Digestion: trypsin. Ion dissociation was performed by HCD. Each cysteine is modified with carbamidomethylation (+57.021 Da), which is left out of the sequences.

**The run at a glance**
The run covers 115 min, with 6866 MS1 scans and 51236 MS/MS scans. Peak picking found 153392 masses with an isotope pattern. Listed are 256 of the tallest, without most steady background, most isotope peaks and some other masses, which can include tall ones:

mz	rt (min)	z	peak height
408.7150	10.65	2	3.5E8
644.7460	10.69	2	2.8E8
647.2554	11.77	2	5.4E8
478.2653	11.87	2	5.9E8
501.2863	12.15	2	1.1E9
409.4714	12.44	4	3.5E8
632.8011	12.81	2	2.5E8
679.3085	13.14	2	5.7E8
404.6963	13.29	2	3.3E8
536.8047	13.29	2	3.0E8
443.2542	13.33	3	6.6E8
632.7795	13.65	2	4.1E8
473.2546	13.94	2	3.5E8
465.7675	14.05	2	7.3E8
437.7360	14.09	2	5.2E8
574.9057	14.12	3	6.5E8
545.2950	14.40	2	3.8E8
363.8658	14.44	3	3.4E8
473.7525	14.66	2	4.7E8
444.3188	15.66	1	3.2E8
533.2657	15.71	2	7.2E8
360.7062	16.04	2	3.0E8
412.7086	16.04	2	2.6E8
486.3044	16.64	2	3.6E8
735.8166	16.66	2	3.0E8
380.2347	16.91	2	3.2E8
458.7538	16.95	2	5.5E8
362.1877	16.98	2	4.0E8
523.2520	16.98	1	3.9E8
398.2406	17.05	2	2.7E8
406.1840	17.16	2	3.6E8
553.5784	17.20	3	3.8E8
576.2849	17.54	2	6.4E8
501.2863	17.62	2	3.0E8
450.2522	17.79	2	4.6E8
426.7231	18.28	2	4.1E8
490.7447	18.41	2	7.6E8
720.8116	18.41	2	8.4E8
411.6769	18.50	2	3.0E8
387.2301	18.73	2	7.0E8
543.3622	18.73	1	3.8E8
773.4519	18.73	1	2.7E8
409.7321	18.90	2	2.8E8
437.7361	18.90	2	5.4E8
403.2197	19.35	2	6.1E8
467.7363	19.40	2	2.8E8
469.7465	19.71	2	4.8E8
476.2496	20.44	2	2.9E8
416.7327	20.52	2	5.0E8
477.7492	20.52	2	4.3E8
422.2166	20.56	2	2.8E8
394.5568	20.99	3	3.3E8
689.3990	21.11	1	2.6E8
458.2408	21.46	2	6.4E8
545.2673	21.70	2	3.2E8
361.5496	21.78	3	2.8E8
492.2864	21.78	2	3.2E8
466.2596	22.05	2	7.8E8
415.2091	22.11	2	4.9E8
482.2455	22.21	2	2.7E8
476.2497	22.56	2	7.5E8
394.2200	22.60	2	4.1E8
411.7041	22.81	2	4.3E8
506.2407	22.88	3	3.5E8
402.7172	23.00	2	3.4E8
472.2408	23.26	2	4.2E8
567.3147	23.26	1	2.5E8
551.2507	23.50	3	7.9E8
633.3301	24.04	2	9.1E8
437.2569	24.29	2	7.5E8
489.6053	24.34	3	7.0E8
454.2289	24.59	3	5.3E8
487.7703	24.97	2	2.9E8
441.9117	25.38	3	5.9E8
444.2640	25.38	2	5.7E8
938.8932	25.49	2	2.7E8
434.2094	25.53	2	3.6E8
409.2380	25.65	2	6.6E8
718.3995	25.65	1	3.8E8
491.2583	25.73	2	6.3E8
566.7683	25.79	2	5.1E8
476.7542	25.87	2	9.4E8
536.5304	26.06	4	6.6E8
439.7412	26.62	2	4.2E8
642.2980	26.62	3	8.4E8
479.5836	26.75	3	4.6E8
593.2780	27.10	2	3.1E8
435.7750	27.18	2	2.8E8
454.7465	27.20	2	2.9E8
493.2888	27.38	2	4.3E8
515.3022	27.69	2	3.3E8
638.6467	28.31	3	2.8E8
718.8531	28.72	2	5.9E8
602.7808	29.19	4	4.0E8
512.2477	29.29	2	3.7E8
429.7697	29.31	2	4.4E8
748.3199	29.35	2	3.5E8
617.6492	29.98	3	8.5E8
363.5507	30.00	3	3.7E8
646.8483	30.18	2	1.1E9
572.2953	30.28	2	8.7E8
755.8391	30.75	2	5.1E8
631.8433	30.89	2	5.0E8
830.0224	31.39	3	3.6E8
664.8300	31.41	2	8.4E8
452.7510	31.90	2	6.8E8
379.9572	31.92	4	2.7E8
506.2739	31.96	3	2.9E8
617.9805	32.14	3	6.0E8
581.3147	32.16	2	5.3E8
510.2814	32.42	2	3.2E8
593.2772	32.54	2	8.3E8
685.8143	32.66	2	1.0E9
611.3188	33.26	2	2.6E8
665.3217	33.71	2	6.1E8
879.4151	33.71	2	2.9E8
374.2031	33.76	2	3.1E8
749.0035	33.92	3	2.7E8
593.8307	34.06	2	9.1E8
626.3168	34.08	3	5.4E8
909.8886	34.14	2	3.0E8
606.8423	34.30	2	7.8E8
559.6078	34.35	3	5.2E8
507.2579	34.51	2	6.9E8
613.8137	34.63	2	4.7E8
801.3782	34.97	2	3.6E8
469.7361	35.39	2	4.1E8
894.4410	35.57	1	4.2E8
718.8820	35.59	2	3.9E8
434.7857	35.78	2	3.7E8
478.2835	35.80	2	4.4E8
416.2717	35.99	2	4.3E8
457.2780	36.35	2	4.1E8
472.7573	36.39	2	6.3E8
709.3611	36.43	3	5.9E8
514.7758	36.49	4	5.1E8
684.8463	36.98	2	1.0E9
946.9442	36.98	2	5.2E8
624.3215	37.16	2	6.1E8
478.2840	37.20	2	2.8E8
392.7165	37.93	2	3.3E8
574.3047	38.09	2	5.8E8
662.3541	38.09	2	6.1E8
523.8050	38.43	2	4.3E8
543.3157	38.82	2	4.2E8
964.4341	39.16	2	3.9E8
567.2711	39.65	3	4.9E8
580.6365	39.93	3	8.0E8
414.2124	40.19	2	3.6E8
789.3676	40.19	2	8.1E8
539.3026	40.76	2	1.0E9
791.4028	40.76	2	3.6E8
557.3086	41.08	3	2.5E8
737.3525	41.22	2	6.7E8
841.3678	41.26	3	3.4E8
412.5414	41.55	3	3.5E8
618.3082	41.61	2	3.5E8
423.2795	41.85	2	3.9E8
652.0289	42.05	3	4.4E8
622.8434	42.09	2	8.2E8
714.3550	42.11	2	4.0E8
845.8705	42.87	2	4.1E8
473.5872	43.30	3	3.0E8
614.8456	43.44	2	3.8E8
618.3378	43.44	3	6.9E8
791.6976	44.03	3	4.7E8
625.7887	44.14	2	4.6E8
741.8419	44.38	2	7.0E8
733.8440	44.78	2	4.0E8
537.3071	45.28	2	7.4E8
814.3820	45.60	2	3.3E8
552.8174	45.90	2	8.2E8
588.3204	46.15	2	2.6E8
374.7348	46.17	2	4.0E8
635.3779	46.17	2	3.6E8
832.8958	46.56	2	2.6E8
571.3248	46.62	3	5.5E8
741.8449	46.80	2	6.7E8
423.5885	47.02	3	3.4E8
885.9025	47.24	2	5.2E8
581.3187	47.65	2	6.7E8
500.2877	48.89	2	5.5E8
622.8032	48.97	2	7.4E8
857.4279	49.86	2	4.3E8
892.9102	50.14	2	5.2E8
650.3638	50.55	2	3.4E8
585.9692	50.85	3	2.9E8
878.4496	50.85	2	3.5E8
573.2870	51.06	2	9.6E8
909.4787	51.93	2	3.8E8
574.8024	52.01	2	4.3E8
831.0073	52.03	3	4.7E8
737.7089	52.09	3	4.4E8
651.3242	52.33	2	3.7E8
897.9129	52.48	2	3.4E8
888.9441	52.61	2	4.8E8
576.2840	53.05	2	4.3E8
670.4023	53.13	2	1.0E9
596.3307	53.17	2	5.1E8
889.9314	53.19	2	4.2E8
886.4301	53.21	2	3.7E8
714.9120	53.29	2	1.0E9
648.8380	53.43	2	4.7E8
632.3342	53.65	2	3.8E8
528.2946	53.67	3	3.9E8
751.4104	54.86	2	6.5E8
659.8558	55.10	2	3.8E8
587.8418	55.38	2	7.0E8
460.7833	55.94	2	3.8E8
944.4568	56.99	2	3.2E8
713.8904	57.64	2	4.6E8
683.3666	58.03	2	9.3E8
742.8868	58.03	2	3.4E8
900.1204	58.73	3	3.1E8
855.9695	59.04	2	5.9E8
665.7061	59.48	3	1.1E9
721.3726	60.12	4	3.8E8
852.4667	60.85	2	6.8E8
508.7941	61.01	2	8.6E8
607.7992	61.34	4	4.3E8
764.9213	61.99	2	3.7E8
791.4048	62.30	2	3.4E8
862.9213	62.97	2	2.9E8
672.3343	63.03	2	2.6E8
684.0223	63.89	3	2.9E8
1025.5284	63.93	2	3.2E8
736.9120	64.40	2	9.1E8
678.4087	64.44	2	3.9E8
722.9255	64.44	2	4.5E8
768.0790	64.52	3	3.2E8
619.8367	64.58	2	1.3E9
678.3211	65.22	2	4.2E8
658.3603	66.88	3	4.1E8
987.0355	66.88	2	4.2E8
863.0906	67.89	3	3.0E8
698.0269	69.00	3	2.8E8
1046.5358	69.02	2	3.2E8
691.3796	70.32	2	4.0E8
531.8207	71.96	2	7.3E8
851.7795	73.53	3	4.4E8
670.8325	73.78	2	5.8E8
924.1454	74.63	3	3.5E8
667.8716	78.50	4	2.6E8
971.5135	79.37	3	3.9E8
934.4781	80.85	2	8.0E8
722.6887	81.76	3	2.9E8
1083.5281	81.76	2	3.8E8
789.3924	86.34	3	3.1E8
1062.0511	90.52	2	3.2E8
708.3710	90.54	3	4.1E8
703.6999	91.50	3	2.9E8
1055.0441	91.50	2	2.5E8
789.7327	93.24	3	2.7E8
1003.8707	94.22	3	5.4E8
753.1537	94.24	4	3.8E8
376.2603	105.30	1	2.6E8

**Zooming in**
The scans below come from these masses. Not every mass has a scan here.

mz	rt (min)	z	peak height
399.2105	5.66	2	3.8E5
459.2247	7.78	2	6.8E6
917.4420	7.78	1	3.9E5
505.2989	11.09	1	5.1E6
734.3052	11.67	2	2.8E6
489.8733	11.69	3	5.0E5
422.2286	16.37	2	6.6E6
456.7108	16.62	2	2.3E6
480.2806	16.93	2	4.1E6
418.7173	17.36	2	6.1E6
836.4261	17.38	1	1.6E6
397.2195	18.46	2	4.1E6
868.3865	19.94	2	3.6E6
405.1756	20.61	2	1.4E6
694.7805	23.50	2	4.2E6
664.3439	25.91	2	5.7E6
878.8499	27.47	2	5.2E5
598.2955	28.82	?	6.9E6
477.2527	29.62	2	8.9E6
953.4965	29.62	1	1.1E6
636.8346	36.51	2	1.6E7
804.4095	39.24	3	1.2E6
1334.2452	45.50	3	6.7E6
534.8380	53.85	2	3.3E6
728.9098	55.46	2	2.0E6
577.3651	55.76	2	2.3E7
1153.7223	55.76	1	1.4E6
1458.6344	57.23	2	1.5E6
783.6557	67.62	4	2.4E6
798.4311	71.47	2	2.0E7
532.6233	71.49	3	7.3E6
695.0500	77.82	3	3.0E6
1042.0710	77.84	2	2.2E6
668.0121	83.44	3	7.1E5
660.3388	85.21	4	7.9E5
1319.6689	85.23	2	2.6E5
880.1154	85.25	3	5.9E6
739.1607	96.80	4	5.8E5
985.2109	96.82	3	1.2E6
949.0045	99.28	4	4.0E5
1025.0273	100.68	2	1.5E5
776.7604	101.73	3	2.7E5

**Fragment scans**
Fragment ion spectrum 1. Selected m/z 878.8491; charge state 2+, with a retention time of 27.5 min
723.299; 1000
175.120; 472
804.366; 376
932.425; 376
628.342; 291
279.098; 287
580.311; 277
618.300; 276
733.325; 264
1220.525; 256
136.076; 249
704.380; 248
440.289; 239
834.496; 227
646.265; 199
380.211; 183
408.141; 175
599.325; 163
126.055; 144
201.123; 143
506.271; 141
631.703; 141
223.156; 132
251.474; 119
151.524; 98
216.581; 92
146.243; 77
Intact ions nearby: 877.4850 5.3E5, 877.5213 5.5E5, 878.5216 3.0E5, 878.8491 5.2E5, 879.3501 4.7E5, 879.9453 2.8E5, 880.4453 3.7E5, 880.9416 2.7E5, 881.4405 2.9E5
Fragment assignments: {"y1 +R": 175.120, "y4 +EQW": 618.300, "y5 +D": 733.325, "y6 +A": 804.366, "y7 +Q": 932.425, "y9 +CQ": 1220.525, "b2 +YD": 279.098, "b3 +E": 408.141, "Y immonium": 136.076}
Peptide matches:
  YDEECQQADEQWR, probability 99%

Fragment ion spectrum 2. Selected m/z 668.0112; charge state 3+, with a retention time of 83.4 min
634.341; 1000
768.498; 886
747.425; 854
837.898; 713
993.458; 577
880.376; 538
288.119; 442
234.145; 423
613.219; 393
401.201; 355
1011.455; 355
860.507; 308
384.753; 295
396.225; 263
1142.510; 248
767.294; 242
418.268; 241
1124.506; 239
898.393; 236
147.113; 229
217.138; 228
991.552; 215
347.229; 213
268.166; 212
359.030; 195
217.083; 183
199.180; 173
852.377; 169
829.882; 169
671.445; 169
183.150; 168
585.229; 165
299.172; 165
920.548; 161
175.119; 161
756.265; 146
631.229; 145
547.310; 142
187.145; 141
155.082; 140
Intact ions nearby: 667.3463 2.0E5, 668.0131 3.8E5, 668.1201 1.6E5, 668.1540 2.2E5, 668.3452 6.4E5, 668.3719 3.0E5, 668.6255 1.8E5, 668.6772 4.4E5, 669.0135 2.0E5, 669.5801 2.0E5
Fragment assignments: {"y1 +K": 147.113, "y2 +S": 234.145, "y3 +I": 347.229, "y4 +A": 418.268, "y5 +E": 547.310, "y6 +S": 634.341, "y7 +I": 747.425, "y8 +L": 860.507, "y9 +M": 991.552, "b5": 631.229, "b8 +PGL": 898.393, "b10 +LM": 1142.510, "b5-H2O": 613.219, "b7-H2O": 767.294, "b8-H2O": 880.376, "b9-H2O": 993.458, "b10-H2O": 1124.506, "int(PG)": 155.082, "int(SE)": 217.083, "int(PGL)": 268.166, "int(SEA)": 288.119, "int(ISEA)": 401.201}
Peptide matches:
  ECFGHPGLLMLISEAISK, probability 99%

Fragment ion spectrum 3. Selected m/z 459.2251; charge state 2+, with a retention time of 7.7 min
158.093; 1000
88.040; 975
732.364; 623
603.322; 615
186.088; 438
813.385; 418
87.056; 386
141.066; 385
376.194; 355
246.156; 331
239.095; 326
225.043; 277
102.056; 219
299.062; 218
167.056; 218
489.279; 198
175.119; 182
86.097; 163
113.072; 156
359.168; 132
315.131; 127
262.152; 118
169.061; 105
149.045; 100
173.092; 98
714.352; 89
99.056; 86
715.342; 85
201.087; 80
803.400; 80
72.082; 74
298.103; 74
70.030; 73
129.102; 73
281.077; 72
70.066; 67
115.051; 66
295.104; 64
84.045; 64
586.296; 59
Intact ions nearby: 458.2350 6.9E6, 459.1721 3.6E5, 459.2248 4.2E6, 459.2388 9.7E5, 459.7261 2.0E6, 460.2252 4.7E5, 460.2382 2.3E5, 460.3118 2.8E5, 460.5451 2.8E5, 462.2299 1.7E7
Fragment assignments: {"y1 +R": 175.119, "y2 +S": 262.152, "y3 +N": 376.194, "y4 +I": 489.279, "y5 +N": 603.322, "y6 +E": 732.364, "y7 +A": 803.400, "b2 +NA": 186.088, "b3 +E": 315.131, "y3-NH3": 359.168, "y5-NH3": 586.296, "y6-H2O": 714.352, "y6-NH3": 715.342, "b2-NH3": 169.061, "b3-NH3": 298.103, "a1": 87.056, "a2": 158.093, "int(AE-CO)": 173.092, "int(AE)": 201.087, "E-H2O immonium": 84.045, "L/I immonium": 86.097, "E immonium": 102.056}
Peptide matches:
  NAENINSR, probability 99%

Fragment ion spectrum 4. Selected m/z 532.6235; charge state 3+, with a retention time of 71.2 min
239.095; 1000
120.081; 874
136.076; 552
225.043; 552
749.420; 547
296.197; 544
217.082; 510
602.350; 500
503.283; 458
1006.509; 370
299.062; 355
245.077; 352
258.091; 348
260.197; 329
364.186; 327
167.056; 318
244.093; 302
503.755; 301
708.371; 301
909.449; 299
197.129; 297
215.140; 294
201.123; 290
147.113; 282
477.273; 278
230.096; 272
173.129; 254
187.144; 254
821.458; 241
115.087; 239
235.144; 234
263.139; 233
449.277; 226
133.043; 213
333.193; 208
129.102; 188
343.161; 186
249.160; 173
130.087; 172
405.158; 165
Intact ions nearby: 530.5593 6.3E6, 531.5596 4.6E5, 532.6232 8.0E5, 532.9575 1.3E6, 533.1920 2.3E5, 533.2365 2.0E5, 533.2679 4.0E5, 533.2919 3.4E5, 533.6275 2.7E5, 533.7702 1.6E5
Fragment assignments: {"y1 +K": 147.113, "y2 +L": 260.197, "y4 +NE": 503.283, "y5 +V": 602.350, "y6 +F": 749.420, "y7 +C": 909.449, "y8 +P": 1006.509, "y8++": 503.755, "b2 +IT": 215.140, "b4 +VY": 477.273, "y1-H2O": 129.102, "y1-NH3": 130.087, "b2-H2O": 197.129, "b3-H2O": 296.197, "a2": 187.144, "a4": 449.277, "int(TV-CO)": 173.129, "int(TV)": 201.123, "int(PC-CO)": 230.096, "int(VY-CO)": 235.144, "int(NE)": 244.093, "int(PC)": 258.091, "int(VY)": 263.139, "int(VNE)": 343.161, "int(TVY)": 364.186, "int(PCF)": 405.158, "F immonium": 120.081, "C(cam) immonium": 133.043, "Y immonium": 136.076}
Peptide matches:
  ITVYLPCFVNELK, probability 99%

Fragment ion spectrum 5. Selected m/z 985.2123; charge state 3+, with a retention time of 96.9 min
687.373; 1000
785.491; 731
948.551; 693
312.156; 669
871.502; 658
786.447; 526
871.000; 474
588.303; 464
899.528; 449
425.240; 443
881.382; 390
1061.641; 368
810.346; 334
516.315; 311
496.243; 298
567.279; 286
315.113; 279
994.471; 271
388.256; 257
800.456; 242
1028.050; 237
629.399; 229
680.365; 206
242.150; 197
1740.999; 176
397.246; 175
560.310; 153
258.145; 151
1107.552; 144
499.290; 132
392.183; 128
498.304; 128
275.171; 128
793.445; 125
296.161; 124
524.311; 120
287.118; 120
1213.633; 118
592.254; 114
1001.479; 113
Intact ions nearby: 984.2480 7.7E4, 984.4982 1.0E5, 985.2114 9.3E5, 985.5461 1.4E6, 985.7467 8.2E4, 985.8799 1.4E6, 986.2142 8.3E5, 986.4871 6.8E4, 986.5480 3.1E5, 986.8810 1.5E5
Fragment assignments: {"y2 +QK": 275.171, "y3 +L": 388.256, "y4 +Q": 516.315, "y5 +L": 629.399, "y7 +GV": 785.491, "y8 +Y": 948.551, "y9 +L": 1061.641, "y16": 1740.999, "y16++": 871.000, "y19++ +PGC": 1028.050, "b5": 524.311, "b7 +IY": 800.456, "b8 +V": 899.528, "b11 +PGC": 1213.633, "y2-NH3": 258.145, "y4-H2O": 498.304, "y4-NH3": 499.290, "int(PPT)": 296.161, "int(PVD)": 312.156, "int(PGC)": 315.113, "int(DIY)": 392.183, "int(IPVD)": 425.240, "int(PPTAE)": 496.243, "int(PPTAEA)": 567.279, "int(PVDIY)": 588.303, "int(PVDIYV)": 687.373, "y16++ iso1": 871.502}
Peptide matches:
  VIPVDIYVPGCPPTAEALLYGVLQLQK, probability 90%

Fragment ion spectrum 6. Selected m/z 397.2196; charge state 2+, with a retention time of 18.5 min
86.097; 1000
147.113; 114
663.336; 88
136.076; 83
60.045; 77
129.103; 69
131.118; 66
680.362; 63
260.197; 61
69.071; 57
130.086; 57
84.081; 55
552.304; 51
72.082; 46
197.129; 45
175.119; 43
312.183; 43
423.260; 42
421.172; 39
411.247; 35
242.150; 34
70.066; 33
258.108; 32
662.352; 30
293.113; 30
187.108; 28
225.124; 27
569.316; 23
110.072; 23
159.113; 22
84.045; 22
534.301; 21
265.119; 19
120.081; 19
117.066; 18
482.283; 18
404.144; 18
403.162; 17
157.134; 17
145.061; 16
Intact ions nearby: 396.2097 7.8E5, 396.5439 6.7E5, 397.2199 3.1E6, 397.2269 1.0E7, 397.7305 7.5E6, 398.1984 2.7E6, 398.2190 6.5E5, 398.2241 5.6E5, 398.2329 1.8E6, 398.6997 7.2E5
Fragment assignments: {"y1 +R": 175.119, "y3 +VH": 411.247, "y4 +A": 482.283, "y5 +S": 569.316, "b2 +[-17.0265]-QL": 225.124, "a1": 84.045, "a2": 197.129, "S immonium": 60.045, "V immonium": 72.082, "L/I immonium": 86.097, "H immonium": 110.072}
Peptide matches:
  [-17.0265]-QLSAVHR, probability 99%

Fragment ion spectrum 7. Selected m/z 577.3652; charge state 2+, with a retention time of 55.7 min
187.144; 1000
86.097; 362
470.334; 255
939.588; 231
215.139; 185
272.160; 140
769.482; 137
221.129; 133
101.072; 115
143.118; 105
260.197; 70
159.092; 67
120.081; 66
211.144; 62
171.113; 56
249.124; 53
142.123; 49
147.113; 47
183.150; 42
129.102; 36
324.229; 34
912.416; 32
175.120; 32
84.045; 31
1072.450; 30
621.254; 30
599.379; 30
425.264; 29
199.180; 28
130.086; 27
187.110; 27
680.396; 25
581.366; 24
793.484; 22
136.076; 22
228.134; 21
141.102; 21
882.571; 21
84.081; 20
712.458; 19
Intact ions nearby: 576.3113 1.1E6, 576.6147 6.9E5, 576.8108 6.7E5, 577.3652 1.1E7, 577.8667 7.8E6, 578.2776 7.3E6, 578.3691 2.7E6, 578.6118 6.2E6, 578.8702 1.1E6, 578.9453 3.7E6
Fragment assignments: {"y1 +K": 147.113, "y2 +I": 260.197, "y4 +PI": 470.334, "y5 +E": 599.379, "y6 +L": 712.458, "y7 +G": 769.482, "y8 +L": 882.571, "y9 +G": 939.588, "b2 +TI": 215.139, "b3 +G": 272.160, "y1-H2O": 129.102, "y1-NH3": 130.086, "y5-H2O": 581.366, "a2": 187.144, "int(IG-CO)": 143.118, "int(IG)": 171.113, "int(PI-CO)": 183.150, "int(PI)": 211.144, "int(GLG)": 228.134, "int(PII)": 324.229, "E-H2O immonium": 84.045, "K-NH3 immonium": 84.081, "L/I immonium": 86.097}
Peptide matches:
  TIGLGLEPIIK, probability 99%

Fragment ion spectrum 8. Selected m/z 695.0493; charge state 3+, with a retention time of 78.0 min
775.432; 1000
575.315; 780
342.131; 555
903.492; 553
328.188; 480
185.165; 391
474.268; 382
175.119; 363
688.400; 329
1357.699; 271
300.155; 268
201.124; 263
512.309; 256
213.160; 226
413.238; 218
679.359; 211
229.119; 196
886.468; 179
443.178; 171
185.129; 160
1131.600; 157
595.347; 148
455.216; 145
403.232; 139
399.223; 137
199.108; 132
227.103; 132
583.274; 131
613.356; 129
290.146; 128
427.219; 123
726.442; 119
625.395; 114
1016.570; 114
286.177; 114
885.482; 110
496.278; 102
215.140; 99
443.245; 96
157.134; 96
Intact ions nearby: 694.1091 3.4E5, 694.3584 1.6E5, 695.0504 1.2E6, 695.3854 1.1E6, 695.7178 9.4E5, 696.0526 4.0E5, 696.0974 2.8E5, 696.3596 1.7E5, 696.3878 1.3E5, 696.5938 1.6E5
Fragment assignments: {"y1 +R": 175.119, "y2 +D": 290.146, "y3 +L": 403.232, "y4 +A": 474.268, "y5 +T": 575.315, "y6 +L": 688.400, "y7 +S": 775.432, "y8 +Q": 903.492, "y9 +I": 1016.570, "y10 +D": 1131.600, "y12 +PE": 1357.699, "y12++": 679.359, "b2 +VI": 213.160, "b3 +D": 328.188, "b5 +IA": 512.309, "b6 +L": 625.395, "b7 +T": 726.442, "y8-H2O": 885.482, "y8-NH3": 886.468, "y8-H2O++": 443.245, "a2": 185.165, "int(IA-CO)": 157.134, "int(IA)": 185.129, "int(TP)": 199.108, "int(SL)": 201.124, "int(LT)": 215.140, "int(PE)": 227.103, "int(ID)": 229.119, "int(ALT)": 286.177, "int(DIA)": 300.155, "int(PED)": 342.131, "int(IDIA)": 413.238, "int(TPED)": 443.178, "int(PEDI)": 455.216, "int(PEDIQ)": 583.274}
Peptide matches:
  VIDIALTPEDIQSLTALDR, probability 99%

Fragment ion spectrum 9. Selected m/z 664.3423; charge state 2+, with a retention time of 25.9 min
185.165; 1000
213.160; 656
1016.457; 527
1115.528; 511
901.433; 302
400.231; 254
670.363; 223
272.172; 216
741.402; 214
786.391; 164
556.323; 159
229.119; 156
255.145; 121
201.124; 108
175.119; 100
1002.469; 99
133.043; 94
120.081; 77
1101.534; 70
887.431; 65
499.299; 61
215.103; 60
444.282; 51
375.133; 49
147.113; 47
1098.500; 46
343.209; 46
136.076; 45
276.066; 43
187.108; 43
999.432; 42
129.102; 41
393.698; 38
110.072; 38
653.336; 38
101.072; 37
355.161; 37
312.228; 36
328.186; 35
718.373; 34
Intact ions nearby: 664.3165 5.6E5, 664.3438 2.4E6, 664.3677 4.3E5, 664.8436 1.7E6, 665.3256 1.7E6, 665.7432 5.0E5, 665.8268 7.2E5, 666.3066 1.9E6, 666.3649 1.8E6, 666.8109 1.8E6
Fragment assignments: {"y1 +R": 175.119, "y2 +P": 272.172, "y3 +A": 343.209, "y4 +G": 400.231, "y5 +V": 499.299, "y6 +G": 556.323, "y7 +N": 670.363, "y8 +A": 741.402, "y9 +C": 901.433, "y10 +D": 1016.457, "y11 +V": 1115.528, "b2 +VI": 213.160, "b3 +V": 312.228, "y2-NH3": 255.145, "y7-NH3": 653.336, "y10-NH3": 999.432, "y11-NH3": 1098.500, "a2": 185.165, "int(VD-CO)": 187.108, "int(VD)": 215.103, "int(DC)": 276.066, "int(IVD)": 328.186, "int(VDC)": 375.133, "C(cam) immonium": 133.043}
Peptide matches:
  VIVDCANGVGAPR, probability 99%

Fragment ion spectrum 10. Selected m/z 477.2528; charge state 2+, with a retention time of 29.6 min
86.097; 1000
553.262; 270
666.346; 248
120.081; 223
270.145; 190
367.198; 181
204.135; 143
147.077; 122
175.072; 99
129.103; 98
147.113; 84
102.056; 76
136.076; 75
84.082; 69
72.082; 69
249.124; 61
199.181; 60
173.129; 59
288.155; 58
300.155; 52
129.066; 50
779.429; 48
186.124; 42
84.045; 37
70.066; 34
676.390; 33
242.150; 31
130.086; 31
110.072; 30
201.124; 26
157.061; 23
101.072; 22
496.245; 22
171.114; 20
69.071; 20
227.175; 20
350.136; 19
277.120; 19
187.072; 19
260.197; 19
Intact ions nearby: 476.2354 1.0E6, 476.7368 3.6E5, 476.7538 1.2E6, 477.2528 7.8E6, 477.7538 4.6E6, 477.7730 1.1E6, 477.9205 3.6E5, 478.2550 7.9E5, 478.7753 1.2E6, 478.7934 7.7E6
Fragment assignments: {"y1 +K": 147.113, "y2 +G": 204.135, "y3 +Y": 367.198, "y4 +E": 496.245, "y5 +G": 553.262, "y6 +L": 666.346, "y7 +I": 779.429, "b2 +SS": 175.072, "b3 +I": 288.155, "y1-H2O": 129.103, "y1-NH3": 130.086, "y2-H2O": 186.124, "b2-H2O": 157.061, "b3-H2O": 270.145, "a2": 147.077, "int(LG)": 171.114, "int(SI-CO)": 173.129, "int(GE)": 187.072, "int(IL-CO)": 199.181, "int(SI)": 201.124, "int(IL)": 227.175, "int(LGE)": 300.155, "int(GEY)": 350.136, "E-H2O immonium": 84.045, "K-NH3 immonium": 84.082, "L/I immonium": 86.097, "E immonium": 102.056, "Y immonium": 136.076}
Peptide matches:
  SSILGEYGK, probability 99%

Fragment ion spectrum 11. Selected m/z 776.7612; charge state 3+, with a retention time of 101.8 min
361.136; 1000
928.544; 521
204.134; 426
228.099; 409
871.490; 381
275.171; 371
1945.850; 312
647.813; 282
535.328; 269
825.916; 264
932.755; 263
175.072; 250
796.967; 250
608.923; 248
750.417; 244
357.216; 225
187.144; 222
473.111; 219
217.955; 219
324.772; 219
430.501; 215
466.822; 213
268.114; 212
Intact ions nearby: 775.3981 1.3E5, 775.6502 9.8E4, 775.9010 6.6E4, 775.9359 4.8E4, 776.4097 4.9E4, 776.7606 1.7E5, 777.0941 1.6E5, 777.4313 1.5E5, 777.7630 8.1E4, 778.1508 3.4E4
Fragment assignments: {"y2 +GK": 204.134, "y3 +A": 275.171, "y5 +FL": 535.328, "y7 +TN": 750.417, "y16++": 871.490, "b2 +SS": 175.072, "b4 +AD": 361.136, "b3-H2O": 228.099}
Peptide matches:
  SSADIIDVIGLHLLMTNFLAGK, probability 90%

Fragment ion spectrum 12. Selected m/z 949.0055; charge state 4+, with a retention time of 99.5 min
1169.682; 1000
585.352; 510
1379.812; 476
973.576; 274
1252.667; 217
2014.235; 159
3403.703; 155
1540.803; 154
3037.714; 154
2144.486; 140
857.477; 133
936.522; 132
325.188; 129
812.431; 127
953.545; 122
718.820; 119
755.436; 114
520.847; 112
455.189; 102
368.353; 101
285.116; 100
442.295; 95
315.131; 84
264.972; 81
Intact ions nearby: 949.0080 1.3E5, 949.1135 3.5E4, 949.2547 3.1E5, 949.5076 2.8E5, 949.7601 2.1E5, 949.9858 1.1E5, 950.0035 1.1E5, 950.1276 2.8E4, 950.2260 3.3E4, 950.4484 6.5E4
Fragment assignments: {"y9": 973.576, "y11 +PV": 1169.682, "y11++": 585.352, "y13 +PI": 1379.812, "b8": 857.477, "y4-H2O": 442.295, "b9-NH3": 953.545, "b33-NH3": 3403.703, "int(NAE)": 315.131, "int(PVQ)": 325.188}
Peptide matches:
  LSNTLNTLLVDLGLDDDEGTNAEPIPVQNVTASILK, probability 60%

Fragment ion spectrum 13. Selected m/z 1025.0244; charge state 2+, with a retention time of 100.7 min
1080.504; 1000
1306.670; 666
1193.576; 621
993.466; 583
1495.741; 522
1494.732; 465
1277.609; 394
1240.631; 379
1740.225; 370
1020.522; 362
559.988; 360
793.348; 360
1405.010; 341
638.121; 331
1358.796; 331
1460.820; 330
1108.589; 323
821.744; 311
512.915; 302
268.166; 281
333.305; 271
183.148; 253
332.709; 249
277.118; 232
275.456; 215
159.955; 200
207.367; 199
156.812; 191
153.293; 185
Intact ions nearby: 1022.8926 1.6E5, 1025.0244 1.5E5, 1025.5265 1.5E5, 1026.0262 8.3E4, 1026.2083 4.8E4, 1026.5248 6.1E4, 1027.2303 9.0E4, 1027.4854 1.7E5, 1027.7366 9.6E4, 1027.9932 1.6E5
Fragment assignments: {"y7": 793.348, "y9 +SL": 993.466, "y10 +S": 1080.504, "y11 +L": 1193.576, "y12 +L": 1306.670, "y14 +GM": 1494.732, "int(LGP)": 268.166, "y14 iso1": 1495.741}
Peptide matches:
  SSLGPLGMLLSSLSDGDMIR, probability 90%

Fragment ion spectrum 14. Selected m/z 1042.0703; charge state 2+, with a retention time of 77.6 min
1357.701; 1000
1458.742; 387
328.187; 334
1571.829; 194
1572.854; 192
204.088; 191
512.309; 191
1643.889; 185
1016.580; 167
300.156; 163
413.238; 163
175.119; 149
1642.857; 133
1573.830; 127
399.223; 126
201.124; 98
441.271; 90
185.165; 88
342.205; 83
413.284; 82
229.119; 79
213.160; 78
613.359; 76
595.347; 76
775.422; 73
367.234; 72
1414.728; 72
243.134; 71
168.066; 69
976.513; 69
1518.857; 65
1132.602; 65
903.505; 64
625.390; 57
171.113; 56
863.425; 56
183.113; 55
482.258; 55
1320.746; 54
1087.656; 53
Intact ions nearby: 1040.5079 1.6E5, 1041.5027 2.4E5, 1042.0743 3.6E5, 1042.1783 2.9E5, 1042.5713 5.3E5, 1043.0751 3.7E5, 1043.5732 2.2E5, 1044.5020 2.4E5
Same neutral mass as scan 8, in a different charge state and at about the same time. Shared peaks include that scan's b2, b3, b5, b6, y1, y7, y9 and y12.
Fragment assignments: {"y1 +R": 175.119, "y7": 775.422, "y9 +IQ": 1016.580, "y12 +PED": 1357.701, "y13 +T": 1458.742, "y14 +L": 1571.829, "y15 +A": 1642.857, "b2 +VI": 213.160, "b3 +D": 328.187, "b4 +I": 441.271, "b5 +A": 512.309, "b6 +L": 625.390, "a2": 185.165, "int(SL-H2O)": 183.113, "int(SL)": 201.124, "int(ID)": 229.119, "int(DIA)": 300.156, "int(IDI)": 342.205, "int(IDIA)": 413.238}
Peptide matches:
  VIDIALTPEDIQSLTALDR, probability 99%

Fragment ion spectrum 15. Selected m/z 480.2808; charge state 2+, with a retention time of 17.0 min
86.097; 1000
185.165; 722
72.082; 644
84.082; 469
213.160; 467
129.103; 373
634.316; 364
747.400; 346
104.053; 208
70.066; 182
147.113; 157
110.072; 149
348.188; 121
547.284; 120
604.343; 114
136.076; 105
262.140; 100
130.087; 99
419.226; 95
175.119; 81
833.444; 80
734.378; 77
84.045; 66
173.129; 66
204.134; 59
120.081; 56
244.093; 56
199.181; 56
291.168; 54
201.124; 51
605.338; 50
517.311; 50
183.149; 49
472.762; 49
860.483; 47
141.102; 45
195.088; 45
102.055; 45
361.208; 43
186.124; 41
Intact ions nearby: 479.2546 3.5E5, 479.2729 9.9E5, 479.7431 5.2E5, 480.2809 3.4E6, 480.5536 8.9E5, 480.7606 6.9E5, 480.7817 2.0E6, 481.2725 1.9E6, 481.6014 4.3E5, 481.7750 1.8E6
Fragment assignments: {"y1 +K": 147.113, "y2 +G": 204.134, "y3 +S": 291.168, "y4 +G": 348.188, "y5 +A": 419.226, "y7 +GA": 547.284, "y8 +S": 634.316, "y9 +L": 747.400, "y10 +L": 860.483, "b2 +VL": 213.160, "y1-H2O": 129.103, "y1-NH3": 130.087, "y2-H2O": 186.124, "a2": 185.165, "int(LS-CO)": 173.129, "int(LS)": 201.124, "V immonium": 72.082, "K-NH3 immonium": 84.082, "L/I immonium": 86.097}
Peptide matches:
  VLLSGAAGSGK, probability 99%

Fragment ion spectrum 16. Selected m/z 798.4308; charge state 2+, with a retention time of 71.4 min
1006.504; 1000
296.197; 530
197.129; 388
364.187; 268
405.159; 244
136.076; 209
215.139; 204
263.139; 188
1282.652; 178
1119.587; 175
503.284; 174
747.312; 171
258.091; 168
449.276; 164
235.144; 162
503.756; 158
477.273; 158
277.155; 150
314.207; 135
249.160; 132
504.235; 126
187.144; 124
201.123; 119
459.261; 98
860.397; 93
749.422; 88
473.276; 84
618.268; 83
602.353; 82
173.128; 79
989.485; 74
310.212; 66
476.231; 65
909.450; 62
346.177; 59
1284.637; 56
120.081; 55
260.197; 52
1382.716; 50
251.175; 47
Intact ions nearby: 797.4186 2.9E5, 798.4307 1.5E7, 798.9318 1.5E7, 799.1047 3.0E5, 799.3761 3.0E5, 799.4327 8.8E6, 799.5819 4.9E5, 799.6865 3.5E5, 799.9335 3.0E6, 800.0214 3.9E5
Same neutral mass as scan 4, at another charge and at about the same time. The peaks in common include that scan's b4, y2, y4, y5, y6, y7, y8 and y8++.
Fragment assignments: {"y2 +LK": 260.197, "y4 +NE": 503.284, "y5 +V": 602.353, "y6 +F": 749.422, "y7 +C": 909.450, "y8 +P": 1006.504, "y8++": 503.756, "y9 +L": 1119.587, "y10 +Y": 1282.652, "b2 +IT": 215.139, "b3 +V": 314.207, "b4 +Y": 477.273, "y8-NH3": 989.485, "b2-H2O": 197.129, "b3-H2O": 296.197, "b4-H2O": 459.261, "a2": 187.144, "a4": 449.276, "int(TV-CO)": 173.128, "int(TV)": 201.123, "int(VY-CO)": 235.144, "int(YL-CO)": 249.160, "int(PC)": 258.091, "int(VY)": 263.139, "int(YL)": 277.155, "int(TVY-H2O)": 346.177, "int(TVY)": 364.187, "int(PCF)": 405.159, "int(VYLP)": 473.276, "int(PCFVN)": 618.268, "int(PCFVNE)": 747.312, "F immonium": 120.081, "Y immonium": 136.076}
Peptide matches:
  ITVYLPCFVNELK, probability 99%

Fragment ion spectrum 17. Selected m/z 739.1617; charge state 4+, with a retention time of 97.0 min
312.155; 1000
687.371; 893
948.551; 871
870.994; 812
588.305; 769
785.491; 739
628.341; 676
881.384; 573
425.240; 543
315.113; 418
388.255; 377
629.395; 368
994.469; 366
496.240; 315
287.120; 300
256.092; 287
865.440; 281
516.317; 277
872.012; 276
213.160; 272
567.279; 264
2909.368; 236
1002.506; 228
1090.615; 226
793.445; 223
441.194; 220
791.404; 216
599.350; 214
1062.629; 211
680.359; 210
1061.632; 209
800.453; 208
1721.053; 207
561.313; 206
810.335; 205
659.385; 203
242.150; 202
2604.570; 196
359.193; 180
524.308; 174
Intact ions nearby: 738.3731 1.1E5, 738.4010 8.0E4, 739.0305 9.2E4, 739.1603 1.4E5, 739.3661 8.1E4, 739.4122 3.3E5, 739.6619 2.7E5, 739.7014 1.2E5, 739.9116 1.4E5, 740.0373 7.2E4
The same neutral mass as scan 5, at another charge and at about the same time. Shared peaks include that scan's b7, y3, y4, y5, y7, y8, y9 and y16++.
Fragment assignments: {"y3 +LQK": 388.255, "y4 +Q": 516.317, "y5 +L": 629.395, "y7 +GV": 785.491, "y8 +Y": 948.551, "y9 +L": 1061.632, "y16++": 870.994, "b2 +VI": 213.160, "b5 +PVD": 524.308, "b7 +IY": 800.453, "int(PVD)": 312.155, "int(PGC)": 315.113, "int(IPVD)": 425.240, "int(PPTAE)": 496.240, "int(PPTAEA)": 567.279, "int(PVDIY)": 588.305, "int(PVDIYV)": 687.371, "y9 iso1": 1062.629}
Peptide matches:
  VIPVDIYVPGCPPTAEALLYGVLQLQK, probability 90%

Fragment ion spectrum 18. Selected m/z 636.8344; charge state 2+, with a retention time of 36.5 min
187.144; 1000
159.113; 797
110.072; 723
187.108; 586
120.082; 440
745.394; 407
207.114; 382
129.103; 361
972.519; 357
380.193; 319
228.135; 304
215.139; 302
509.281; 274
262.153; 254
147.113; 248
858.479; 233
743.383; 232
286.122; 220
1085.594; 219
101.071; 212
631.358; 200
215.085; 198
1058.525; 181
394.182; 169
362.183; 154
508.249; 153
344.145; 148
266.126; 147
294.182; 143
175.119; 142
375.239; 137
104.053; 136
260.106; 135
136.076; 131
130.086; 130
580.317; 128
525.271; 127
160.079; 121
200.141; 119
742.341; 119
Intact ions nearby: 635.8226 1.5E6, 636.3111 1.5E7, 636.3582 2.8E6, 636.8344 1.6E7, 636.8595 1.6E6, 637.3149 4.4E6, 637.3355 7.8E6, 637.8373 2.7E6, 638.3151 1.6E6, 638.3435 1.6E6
Fragment assignments: {"y1 +K": 147.113, "y5": 509.281, "y6 +A": 580.317, "y7 +Y": 743.383, "y10 +DSL": 1058.525, "b2 +TL": 215.139, "y1-H2O": 129.103, "y1-NH3": 130.086, "y2-NH3": 187.108, "a2": 187.144, "int(HAG)": 266.126, "H immonium": 110.072, "Y immonium": 136.076}
Peptide matches:
  TLDSLYAPHAGK, probability 85%

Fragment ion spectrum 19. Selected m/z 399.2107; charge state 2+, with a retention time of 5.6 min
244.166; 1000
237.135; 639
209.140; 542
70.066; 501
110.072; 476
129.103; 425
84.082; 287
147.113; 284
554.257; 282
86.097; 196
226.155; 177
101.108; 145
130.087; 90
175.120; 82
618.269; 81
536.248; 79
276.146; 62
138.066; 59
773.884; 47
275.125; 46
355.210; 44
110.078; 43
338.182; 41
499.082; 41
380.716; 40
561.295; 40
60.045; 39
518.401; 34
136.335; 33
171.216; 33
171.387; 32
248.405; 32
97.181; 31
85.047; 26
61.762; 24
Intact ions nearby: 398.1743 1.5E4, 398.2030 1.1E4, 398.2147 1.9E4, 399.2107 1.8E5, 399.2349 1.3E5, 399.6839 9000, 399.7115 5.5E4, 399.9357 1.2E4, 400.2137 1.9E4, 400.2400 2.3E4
Fragment assignments: {"y1 +K": 147.113, "y2 +P": 244.166, "b2 +HV": 237.135, "b3 +T": 338.182, "b5 +TD": 554.257, "y1-H2O": 129.103, "y1-NH3": 130.087, "y2-H2O": 226.155, "b5-H2O": 536.248, "a2": 209.140, "P immonium": 70.066, "K-NH3 immonium": 84.082, "K immonium": 101.108, "H immonium": 110.072}
Peptide matches:
  HVTTDPK, probability 98%

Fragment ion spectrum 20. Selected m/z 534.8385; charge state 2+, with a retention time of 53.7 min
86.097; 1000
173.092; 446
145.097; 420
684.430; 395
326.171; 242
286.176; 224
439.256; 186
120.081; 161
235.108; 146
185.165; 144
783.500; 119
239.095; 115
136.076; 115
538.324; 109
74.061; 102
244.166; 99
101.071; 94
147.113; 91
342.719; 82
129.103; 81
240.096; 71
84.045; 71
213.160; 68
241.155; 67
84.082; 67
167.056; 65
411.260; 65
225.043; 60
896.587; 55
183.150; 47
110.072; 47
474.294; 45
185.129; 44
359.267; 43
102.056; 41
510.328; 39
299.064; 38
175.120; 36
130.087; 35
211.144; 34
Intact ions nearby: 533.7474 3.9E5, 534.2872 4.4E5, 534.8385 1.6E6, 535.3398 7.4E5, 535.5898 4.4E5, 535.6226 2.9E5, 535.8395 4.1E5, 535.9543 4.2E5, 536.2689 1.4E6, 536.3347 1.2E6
Fragment assignments: {"y1 +K": 147.113, "y3 +LV": 359.267, "y4 +D": 474.294, "y6 +PL": 684.430, "y6++": 342.719, "y7 +V": 783.500, "y8 +I": 896.587, "b2 +TA": 173.092, "b3 +I": 286.176, "y1-H2O": 129.103, "y1-NH3": 130.087, "a1": 74.061, "a2": 145.097, "int(PL-CO)": 183.150, "int(AI)": 185.129, "int(IV-CO)": 185.165, "int(PL)": 211.144, "int(IV)": 213.160, "int(PLD)": 326.171, "int(PLDL)": 439.256, "int(PLDLV)": 538.324, "K-NH3 immonium": 84.082, "L/I immonium": 86.097}
Peptide matches:
  TAIVPLDLVK, probability 99%

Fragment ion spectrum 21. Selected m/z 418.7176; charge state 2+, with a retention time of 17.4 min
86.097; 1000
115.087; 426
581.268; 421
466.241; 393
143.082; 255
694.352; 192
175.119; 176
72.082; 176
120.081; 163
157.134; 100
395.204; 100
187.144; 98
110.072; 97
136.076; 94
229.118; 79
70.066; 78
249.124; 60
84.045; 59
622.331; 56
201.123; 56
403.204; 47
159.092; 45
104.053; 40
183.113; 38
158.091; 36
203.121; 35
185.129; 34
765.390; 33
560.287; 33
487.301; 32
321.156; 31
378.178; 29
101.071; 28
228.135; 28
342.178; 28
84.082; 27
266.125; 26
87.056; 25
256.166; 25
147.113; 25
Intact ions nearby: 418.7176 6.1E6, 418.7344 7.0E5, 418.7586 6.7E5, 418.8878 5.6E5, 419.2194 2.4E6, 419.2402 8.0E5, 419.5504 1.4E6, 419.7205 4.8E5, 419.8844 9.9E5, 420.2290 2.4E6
Fragment assignments: {"y1 +R": 175.119, "y3 +GY": 395.204, "y4 +A": 466.241, "y5 +D": 581.268, "y6 +L": 694.352, "y7 +A": 765.390, "b2 +AA": 143.082, "b3 +L": 256.166, "y1-NH3": 158.091, "y2-NH3": 321.156, "y3-NH3": 378.178, "a2": 115.087, "int(AL-CO)": 157.134, "int(AL)": 185.129, "int(LD-CO)": 201.123, "int(LD)": 229.118, "L/I immonium": 86.097, "Y immonium": 136.076}
Peptide matches:
  AALDAGYR, probability 99%

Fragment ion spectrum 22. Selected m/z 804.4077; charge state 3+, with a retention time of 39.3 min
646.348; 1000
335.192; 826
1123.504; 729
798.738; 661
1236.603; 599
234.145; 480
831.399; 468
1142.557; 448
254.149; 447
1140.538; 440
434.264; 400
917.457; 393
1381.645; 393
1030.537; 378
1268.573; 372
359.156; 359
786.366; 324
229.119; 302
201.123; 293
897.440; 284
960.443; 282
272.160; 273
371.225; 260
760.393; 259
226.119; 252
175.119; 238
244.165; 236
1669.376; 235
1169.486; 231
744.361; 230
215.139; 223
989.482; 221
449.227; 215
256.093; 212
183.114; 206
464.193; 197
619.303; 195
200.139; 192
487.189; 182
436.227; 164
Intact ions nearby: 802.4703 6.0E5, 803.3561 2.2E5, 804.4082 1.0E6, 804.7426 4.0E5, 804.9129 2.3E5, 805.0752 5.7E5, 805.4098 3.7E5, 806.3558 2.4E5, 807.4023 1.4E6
Fragment assignments: {"y2 +SK": 234.145, "y3 +T": 335.192, "y4 +V": 434.264, "y6 +PD": 646.348, "y7 +N": 760.393, "y8 +H": 897.440, "y8++": 449.227, "y10 +NE": 1140.538, "y11 +Q": 1268.573, "y12 +L": 1381.645, "b3 +KDD": 359.156, "b9": 917.457, "b10 +L": 1030.537, "b18++": 989.482, "y10-NH3": 1123.504, "b2-H2O": 226.119, "b8-H2O": 786.366, "precursor-NH3+++": 798.738, "int(VT-H2O)": 183.114, "int(VT)": 201.123, "int(TL)": 215.139}
Peptide matches:
  KDDTTAATLLLQNEHNPDVTSK, probability 99%

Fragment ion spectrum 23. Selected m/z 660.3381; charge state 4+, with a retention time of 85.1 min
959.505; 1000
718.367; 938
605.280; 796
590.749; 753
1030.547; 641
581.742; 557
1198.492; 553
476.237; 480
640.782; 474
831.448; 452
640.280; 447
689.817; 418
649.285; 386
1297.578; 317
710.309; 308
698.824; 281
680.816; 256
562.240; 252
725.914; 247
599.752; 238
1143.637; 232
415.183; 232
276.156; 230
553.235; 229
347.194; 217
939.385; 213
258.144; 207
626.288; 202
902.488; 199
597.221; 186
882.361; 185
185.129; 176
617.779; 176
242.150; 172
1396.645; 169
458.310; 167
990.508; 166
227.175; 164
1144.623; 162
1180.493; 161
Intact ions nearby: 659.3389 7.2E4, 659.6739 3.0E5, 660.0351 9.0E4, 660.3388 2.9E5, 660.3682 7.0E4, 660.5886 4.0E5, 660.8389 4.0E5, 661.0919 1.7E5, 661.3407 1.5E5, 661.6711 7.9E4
Fragment assignments: {"y2 +EK": 276.156, "y3 +A": 347.194, "y4 +E": 476.237, "y5 +E": 605.280, "y6 +L": 718.367, "y7 +L": 831.448, "y8 +A": 902.488, "y9 +G": 959.505, "y10 +A": 1030.547, "y11 +L": 1143.637, "b5": 597.221, "b6 +I": 710.309, "b8 +GD": 882.361, "b9 +G": 939.385, "b12 +TTG": 1198.492, "b12++": 599.752, "b13 +V": 1297.578, "b13++": 649.285, "b14 +V": 1396.645, "b14++": 698.824, "y2-H2O": 258.144, "b11-H2O++": 562.240, "b12-H2O": 1180.493, "b12-H2O++": 590.749, "b13-H2O++": 640.280, "b13-NH3++": 640.782, "b14-H2O++": 689.817, "int(LA)": 185.129, "int(LL)": 227.175, "int(LAG)": 242.150, "int(EIGD)": 415.183}
Peptide matches:
  SQDHEIGDGTTGVVVLAGALLEEAEK, probability 99%

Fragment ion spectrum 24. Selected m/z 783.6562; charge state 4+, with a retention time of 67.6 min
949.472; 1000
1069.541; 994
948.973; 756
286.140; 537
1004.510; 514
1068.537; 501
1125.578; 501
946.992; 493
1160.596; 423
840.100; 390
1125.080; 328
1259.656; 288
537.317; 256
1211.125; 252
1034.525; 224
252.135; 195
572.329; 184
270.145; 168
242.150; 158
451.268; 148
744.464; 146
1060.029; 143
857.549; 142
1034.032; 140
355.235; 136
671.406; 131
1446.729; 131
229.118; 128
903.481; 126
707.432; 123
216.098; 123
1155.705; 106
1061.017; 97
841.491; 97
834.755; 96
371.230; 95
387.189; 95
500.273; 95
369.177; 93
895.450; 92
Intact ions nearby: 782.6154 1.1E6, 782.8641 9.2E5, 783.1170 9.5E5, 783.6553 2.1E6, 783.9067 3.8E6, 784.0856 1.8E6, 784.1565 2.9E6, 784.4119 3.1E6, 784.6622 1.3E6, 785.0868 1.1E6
Fragment assignments: {"y4": 572.329, "y5 +V": 671.406, "y15++": 903.481, "y16++ +S": 946.992, "y17++ +D": 1004.510, "y18++ +Q": 1068.537, "y19++ +L": 1125.080, "y20++ +A": 1160.596, "y21++ +T": 1211.125, "y22++ +P": 1259.656, "y22+++": 840.100, "b3 +GID": 286.140, "b5 +IT": 500.273, "y18-NH3++": 1060.029, "int(TN)": 216.098, "int(ID)": 229.118, "int(LQ)": 242.150, "int(PTA-H2O)": 252.135, "int(PTA)": 270.145, "y19++ iso1": 1125.578}
Peptide matches:
  GIDITNPTALQDSGFRPSQEYGIVHFLR, probability 90%

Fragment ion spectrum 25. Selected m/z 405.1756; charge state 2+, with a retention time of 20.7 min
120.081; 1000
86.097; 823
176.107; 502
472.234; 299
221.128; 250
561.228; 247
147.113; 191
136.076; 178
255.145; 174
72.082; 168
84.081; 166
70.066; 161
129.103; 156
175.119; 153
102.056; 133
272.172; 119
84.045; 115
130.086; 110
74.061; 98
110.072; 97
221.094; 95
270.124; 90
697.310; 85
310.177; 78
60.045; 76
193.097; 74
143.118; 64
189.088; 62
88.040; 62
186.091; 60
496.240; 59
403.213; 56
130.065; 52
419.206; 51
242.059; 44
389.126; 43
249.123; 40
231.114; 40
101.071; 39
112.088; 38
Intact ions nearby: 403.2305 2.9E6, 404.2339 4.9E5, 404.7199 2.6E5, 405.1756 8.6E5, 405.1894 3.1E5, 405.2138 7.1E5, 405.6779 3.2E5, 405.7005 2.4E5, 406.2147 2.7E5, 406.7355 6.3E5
Fragment assignments: no assignments
Peptide matches: no peptide assigned

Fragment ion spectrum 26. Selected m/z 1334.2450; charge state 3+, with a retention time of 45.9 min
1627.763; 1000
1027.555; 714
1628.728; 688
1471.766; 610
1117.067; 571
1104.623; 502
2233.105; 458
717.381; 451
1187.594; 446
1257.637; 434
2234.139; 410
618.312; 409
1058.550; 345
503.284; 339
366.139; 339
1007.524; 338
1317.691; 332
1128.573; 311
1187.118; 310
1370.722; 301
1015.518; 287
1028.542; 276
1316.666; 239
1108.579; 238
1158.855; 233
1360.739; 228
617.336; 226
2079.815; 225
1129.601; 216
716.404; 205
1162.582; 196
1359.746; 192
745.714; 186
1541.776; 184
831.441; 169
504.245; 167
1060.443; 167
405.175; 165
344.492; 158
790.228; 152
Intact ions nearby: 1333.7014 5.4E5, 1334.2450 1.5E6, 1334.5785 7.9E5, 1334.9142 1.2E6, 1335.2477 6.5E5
Fragment assignments: no assignments
Peptide matches: unknown

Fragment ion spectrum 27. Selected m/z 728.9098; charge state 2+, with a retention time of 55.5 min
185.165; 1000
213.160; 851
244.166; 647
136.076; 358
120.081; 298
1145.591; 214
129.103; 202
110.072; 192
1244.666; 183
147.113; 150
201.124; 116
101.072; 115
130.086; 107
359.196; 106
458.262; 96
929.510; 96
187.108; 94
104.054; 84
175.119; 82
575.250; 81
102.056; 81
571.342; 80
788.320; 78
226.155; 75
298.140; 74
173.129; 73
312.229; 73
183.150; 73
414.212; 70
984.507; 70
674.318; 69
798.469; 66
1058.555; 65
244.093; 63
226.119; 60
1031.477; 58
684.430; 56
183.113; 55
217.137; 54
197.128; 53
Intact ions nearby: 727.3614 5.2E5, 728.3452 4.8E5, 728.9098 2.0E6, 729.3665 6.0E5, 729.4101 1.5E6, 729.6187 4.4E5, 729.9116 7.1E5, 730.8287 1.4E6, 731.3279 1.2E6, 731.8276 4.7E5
Fragment assignments: {"y1 +K": 147.113, "y2 +P": 244.166, "y3 +D": 359.196, "y4 +V": 458.262, "y5 +I": 571.342, "y6 +L": 684.430, "y7 +N": 798.469, "y8 +M": 929.510, "y9 +E": 1058.555, "y10 +S": 1145.591, "y11 +V": 1244.666, "b2 +IV": 213.160, "b3 +V": 312.229, "y1-H2O": 129.103, "y1-NH3": 130.086, "y2-H2O": 226.155, "a2": 185.165, "int(VS)": 187.108, "E immonium": 102.056, "M immonium": 104.054}
Peptide matches:
  IVVSEMNLIVDPK, probability 99%

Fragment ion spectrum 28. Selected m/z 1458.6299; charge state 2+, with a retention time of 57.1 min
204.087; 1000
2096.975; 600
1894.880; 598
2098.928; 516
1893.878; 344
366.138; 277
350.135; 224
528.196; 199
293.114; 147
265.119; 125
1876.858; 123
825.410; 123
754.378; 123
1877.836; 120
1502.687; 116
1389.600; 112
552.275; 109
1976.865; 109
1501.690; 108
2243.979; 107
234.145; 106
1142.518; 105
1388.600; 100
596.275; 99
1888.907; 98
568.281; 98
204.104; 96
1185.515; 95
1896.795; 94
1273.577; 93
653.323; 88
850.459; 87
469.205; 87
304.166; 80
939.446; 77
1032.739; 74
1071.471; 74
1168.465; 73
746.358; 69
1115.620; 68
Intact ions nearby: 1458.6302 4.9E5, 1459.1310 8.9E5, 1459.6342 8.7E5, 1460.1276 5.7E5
Fragment assignments: no assignments
Peptide matches: no peptide assigned

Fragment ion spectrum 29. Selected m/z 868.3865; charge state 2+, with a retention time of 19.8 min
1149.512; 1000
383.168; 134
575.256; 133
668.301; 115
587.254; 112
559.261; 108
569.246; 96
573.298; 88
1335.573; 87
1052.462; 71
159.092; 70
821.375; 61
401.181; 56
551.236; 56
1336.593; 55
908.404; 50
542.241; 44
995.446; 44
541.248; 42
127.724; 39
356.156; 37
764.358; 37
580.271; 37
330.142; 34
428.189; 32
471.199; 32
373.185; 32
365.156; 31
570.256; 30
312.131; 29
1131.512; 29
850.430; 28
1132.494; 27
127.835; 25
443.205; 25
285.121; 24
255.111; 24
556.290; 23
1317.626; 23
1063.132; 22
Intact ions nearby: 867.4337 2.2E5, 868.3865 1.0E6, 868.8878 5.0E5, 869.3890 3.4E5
Fragment assignments: {"y6": 580.271, "y8 +PS": 764.358, "y9 +G": 821.375, "y10 +S": 908.404, "y11 +S": 995.446, "y12 +G": 1052.462, "y13 +P": 1149.512, "y13++": 575.256, "y14 +W": 1335.573, "y14++": 668.301, "b5": 330.142, "b6 +A": 401.181, "b7 +W": 587.254, "y13-H2O": 1131.512, "y13-NH3": 1132.494, "b4-H2O": 255.111, "b5-H2O": 312.131, "b6-H2O": 383.168, "b7-H2O": 569.246, "a6": 373.185, "a7": 559.261, "W immonium": 159.092}
Peptide matches:
  AGSGGAWPGSSGPSSSGSSR, probability 90%

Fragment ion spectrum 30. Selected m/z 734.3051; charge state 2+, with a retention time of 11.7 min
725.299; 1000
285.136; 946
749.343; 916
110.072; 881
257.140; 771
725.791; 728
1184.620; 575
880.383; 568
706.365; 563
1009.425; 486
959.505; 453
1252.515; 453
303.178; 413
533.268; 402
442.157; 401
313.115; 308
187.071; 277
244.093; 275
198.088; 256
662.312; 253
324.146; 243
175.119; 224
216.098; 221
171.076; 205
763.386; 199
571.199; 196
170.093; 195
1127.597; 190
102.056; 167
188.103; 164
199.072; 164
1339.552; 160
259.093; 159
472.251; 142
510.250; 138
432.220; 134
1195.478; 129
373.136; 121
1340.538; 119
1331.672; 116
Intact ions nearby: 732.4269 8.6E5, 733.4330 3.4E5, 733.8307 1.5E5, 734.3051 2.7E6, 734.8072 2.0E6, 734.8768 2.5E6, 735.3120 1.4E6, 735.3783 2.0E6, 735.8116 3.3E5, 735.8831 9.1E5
Fragment assignments: {"y1 +R": 175.119, "y2 +Q": 303.178, "y3 +E": 432.220, "y4 +T": 533.268, "y5 +E": 662.312, "y6 +S": 749.343, "y7 +M": 880.383, "y8 +E": 1009.425, "y11 +GGE": 1252.515, "y12 +S": 1339.552, "b2 +QS": 216.098, "b2-H2O": 198.088, "b2-NH3": 199.072, "b4-NH3": 313.115, "b5-NH3": 442.157, "b6-NH3": 571.199, "a2": 188.103, "precursor-H2O++": 725.299, "precursor-NH3++": 725.791, "int(GE)": 187.071, "int(GGE)": 244.093, "int(EE)": 259.093, "int(GGEE)": 373.136, "E immonium": 102.056}
Peptide matches:
  QSGGEEMSETEQR, probability 99%

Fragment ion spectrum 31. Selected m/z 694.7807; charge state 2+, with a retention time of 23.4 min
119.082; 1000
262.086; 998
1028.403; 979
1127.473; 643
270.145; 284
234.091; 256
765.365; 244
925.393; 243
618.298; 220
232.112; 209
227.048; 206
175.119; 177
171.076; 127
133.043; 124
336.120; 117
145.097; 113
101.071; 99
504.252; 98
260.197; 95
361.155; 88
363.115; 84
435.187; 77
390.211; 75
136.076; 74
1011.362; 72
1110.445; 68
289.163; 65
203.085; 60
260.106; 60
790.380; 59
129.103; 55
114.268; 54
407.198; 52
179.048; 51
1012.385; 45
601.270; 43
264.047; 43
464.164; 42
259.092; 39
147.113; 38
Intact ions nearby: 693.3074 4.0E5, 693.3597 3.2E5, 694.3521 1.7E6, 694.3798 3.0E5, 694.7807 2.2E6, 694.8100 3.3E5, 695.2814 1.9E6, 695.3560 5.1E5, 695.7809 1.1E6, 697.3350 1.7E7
Fragment assignments: no assignments
Peptide matches: not identified

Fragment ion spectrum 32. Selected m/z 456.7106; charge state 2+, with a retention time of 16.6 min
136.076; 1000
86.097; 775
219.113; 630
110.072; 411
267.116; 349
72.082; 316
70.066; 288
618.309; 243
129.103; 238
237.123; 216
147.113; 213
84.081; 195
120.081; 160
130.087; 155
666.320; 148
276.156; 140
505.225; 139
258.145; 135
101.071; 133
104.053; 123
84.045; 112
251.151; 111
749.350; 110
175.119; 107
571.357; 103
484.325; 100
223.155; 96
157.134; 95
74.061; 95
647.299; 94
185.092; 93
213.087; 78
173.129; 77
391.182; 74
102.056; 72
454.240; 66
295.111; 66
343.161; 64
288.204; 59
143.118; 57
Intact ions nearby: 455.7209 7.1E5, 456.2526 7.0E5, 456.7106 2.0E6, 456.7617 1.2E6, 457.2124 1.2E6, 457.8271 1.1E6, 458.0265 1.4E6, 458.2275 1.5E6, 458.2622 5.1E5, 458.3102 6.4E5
Fragment assignments: {"y1 +K": 147.113, "y2 +E": 276.156, "y3 +D": 391.182, "y4 +N": 505.225, "y5 +I": 618.309, "y6 +M": 749.350, "b2 +YM": 295.111, "y1-H2O": 129.103, "y1-NH3": 130.087, "y2-H2O": 258.145, "a2": 267.116, "int(IND)": 343.161, "E-H2O immonium": 84.045, "K-NH3 immonium": 84.081, "L/I immonium": 86.097, "E immonium": 102.056, "M immonium": 104.053, "Y immonium": 136.076}
Peptide matches:
  YMINDEK, probability 99%

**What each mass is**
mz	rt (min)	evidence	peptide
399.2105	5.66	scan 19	HVTTDPK
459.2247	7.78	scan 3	NAENINSR
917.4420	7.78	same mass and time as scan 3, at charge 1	NAENINSR
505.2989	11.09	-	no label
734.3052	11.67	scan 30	QSGGEEMSETEQR
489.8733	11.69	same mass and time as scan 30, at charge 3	QSGGEEMSETEQR
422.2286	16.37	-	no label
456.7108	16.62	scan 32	YMINDEK
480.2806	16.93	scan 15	VLLSGAAGSGK
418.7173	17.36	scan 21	AALDAGYR
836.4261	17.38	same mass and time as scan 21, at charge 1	AALDAGYR
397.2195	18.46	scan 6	[-17.0265]-QLSAVHR
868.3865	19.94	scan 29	AGSGGAWPGSSGPSSSGSSR
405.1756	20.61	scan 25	no label
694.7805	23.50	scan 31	no label
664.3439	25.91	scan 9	VIVDCANGVGAPR
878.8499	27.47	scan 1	YDEECQQADEQWR
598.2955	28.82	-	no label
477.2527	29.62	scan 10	SSILGEYGK
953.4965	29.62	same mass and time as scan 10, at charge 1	SSILGEYGK
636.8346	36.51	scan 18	TLDSLYAPHAGK
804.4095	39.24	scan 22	KDDTTAATLLLQNEHNPDVTSK
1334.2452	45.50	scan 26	no label
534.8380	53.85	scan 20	TAIVPLDLVK
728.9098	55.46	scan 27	IVVSEMNLIVDPK
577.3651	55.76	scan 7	TIGLGLEPIIK
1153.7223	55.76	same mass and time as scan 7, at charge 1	TIGLGLEPIIK
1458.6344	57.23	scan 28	no label
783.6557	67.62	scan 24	GIDITNPTALQDSGFRPSQEYGIVHFLR
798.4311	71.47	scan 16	ITVYLPCFVNELK
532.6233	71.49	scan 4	ITVYLPCFVNELK
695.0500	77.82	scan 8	VIDIALTPEDIQSLTALDR
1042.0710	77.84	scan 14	VIDIALTPEDIQSLTALDR
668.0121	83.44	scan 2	ECFGHPGLLMLISEAISK
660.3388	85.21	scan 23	SQDHEIGDGTTGVVVLAGALLEEAEK
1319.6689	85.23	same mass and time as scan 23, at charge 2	SQDHEIGDGTTGVVVLAGALLEEAEK
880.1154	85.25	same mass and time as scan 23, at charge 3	SQDHEIGDGTTGVVVLAGALLEEAEK
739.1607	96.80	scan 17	VIPVDIYVPGCPPTAEALLYGVLQLQK
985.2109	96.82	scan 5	VIPVDIYVPGCPPTAEALLYGVLQLQK
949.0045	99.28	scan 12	LSNTLNTLLVDLGLDDDEGTNAEPIPVQNVTASILK (uncertain)
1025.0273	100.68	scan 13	SSLGPLGMLLSSLSDGDMIR
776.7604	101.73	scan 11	SSADIIDVIGLHLLMTNFLAGK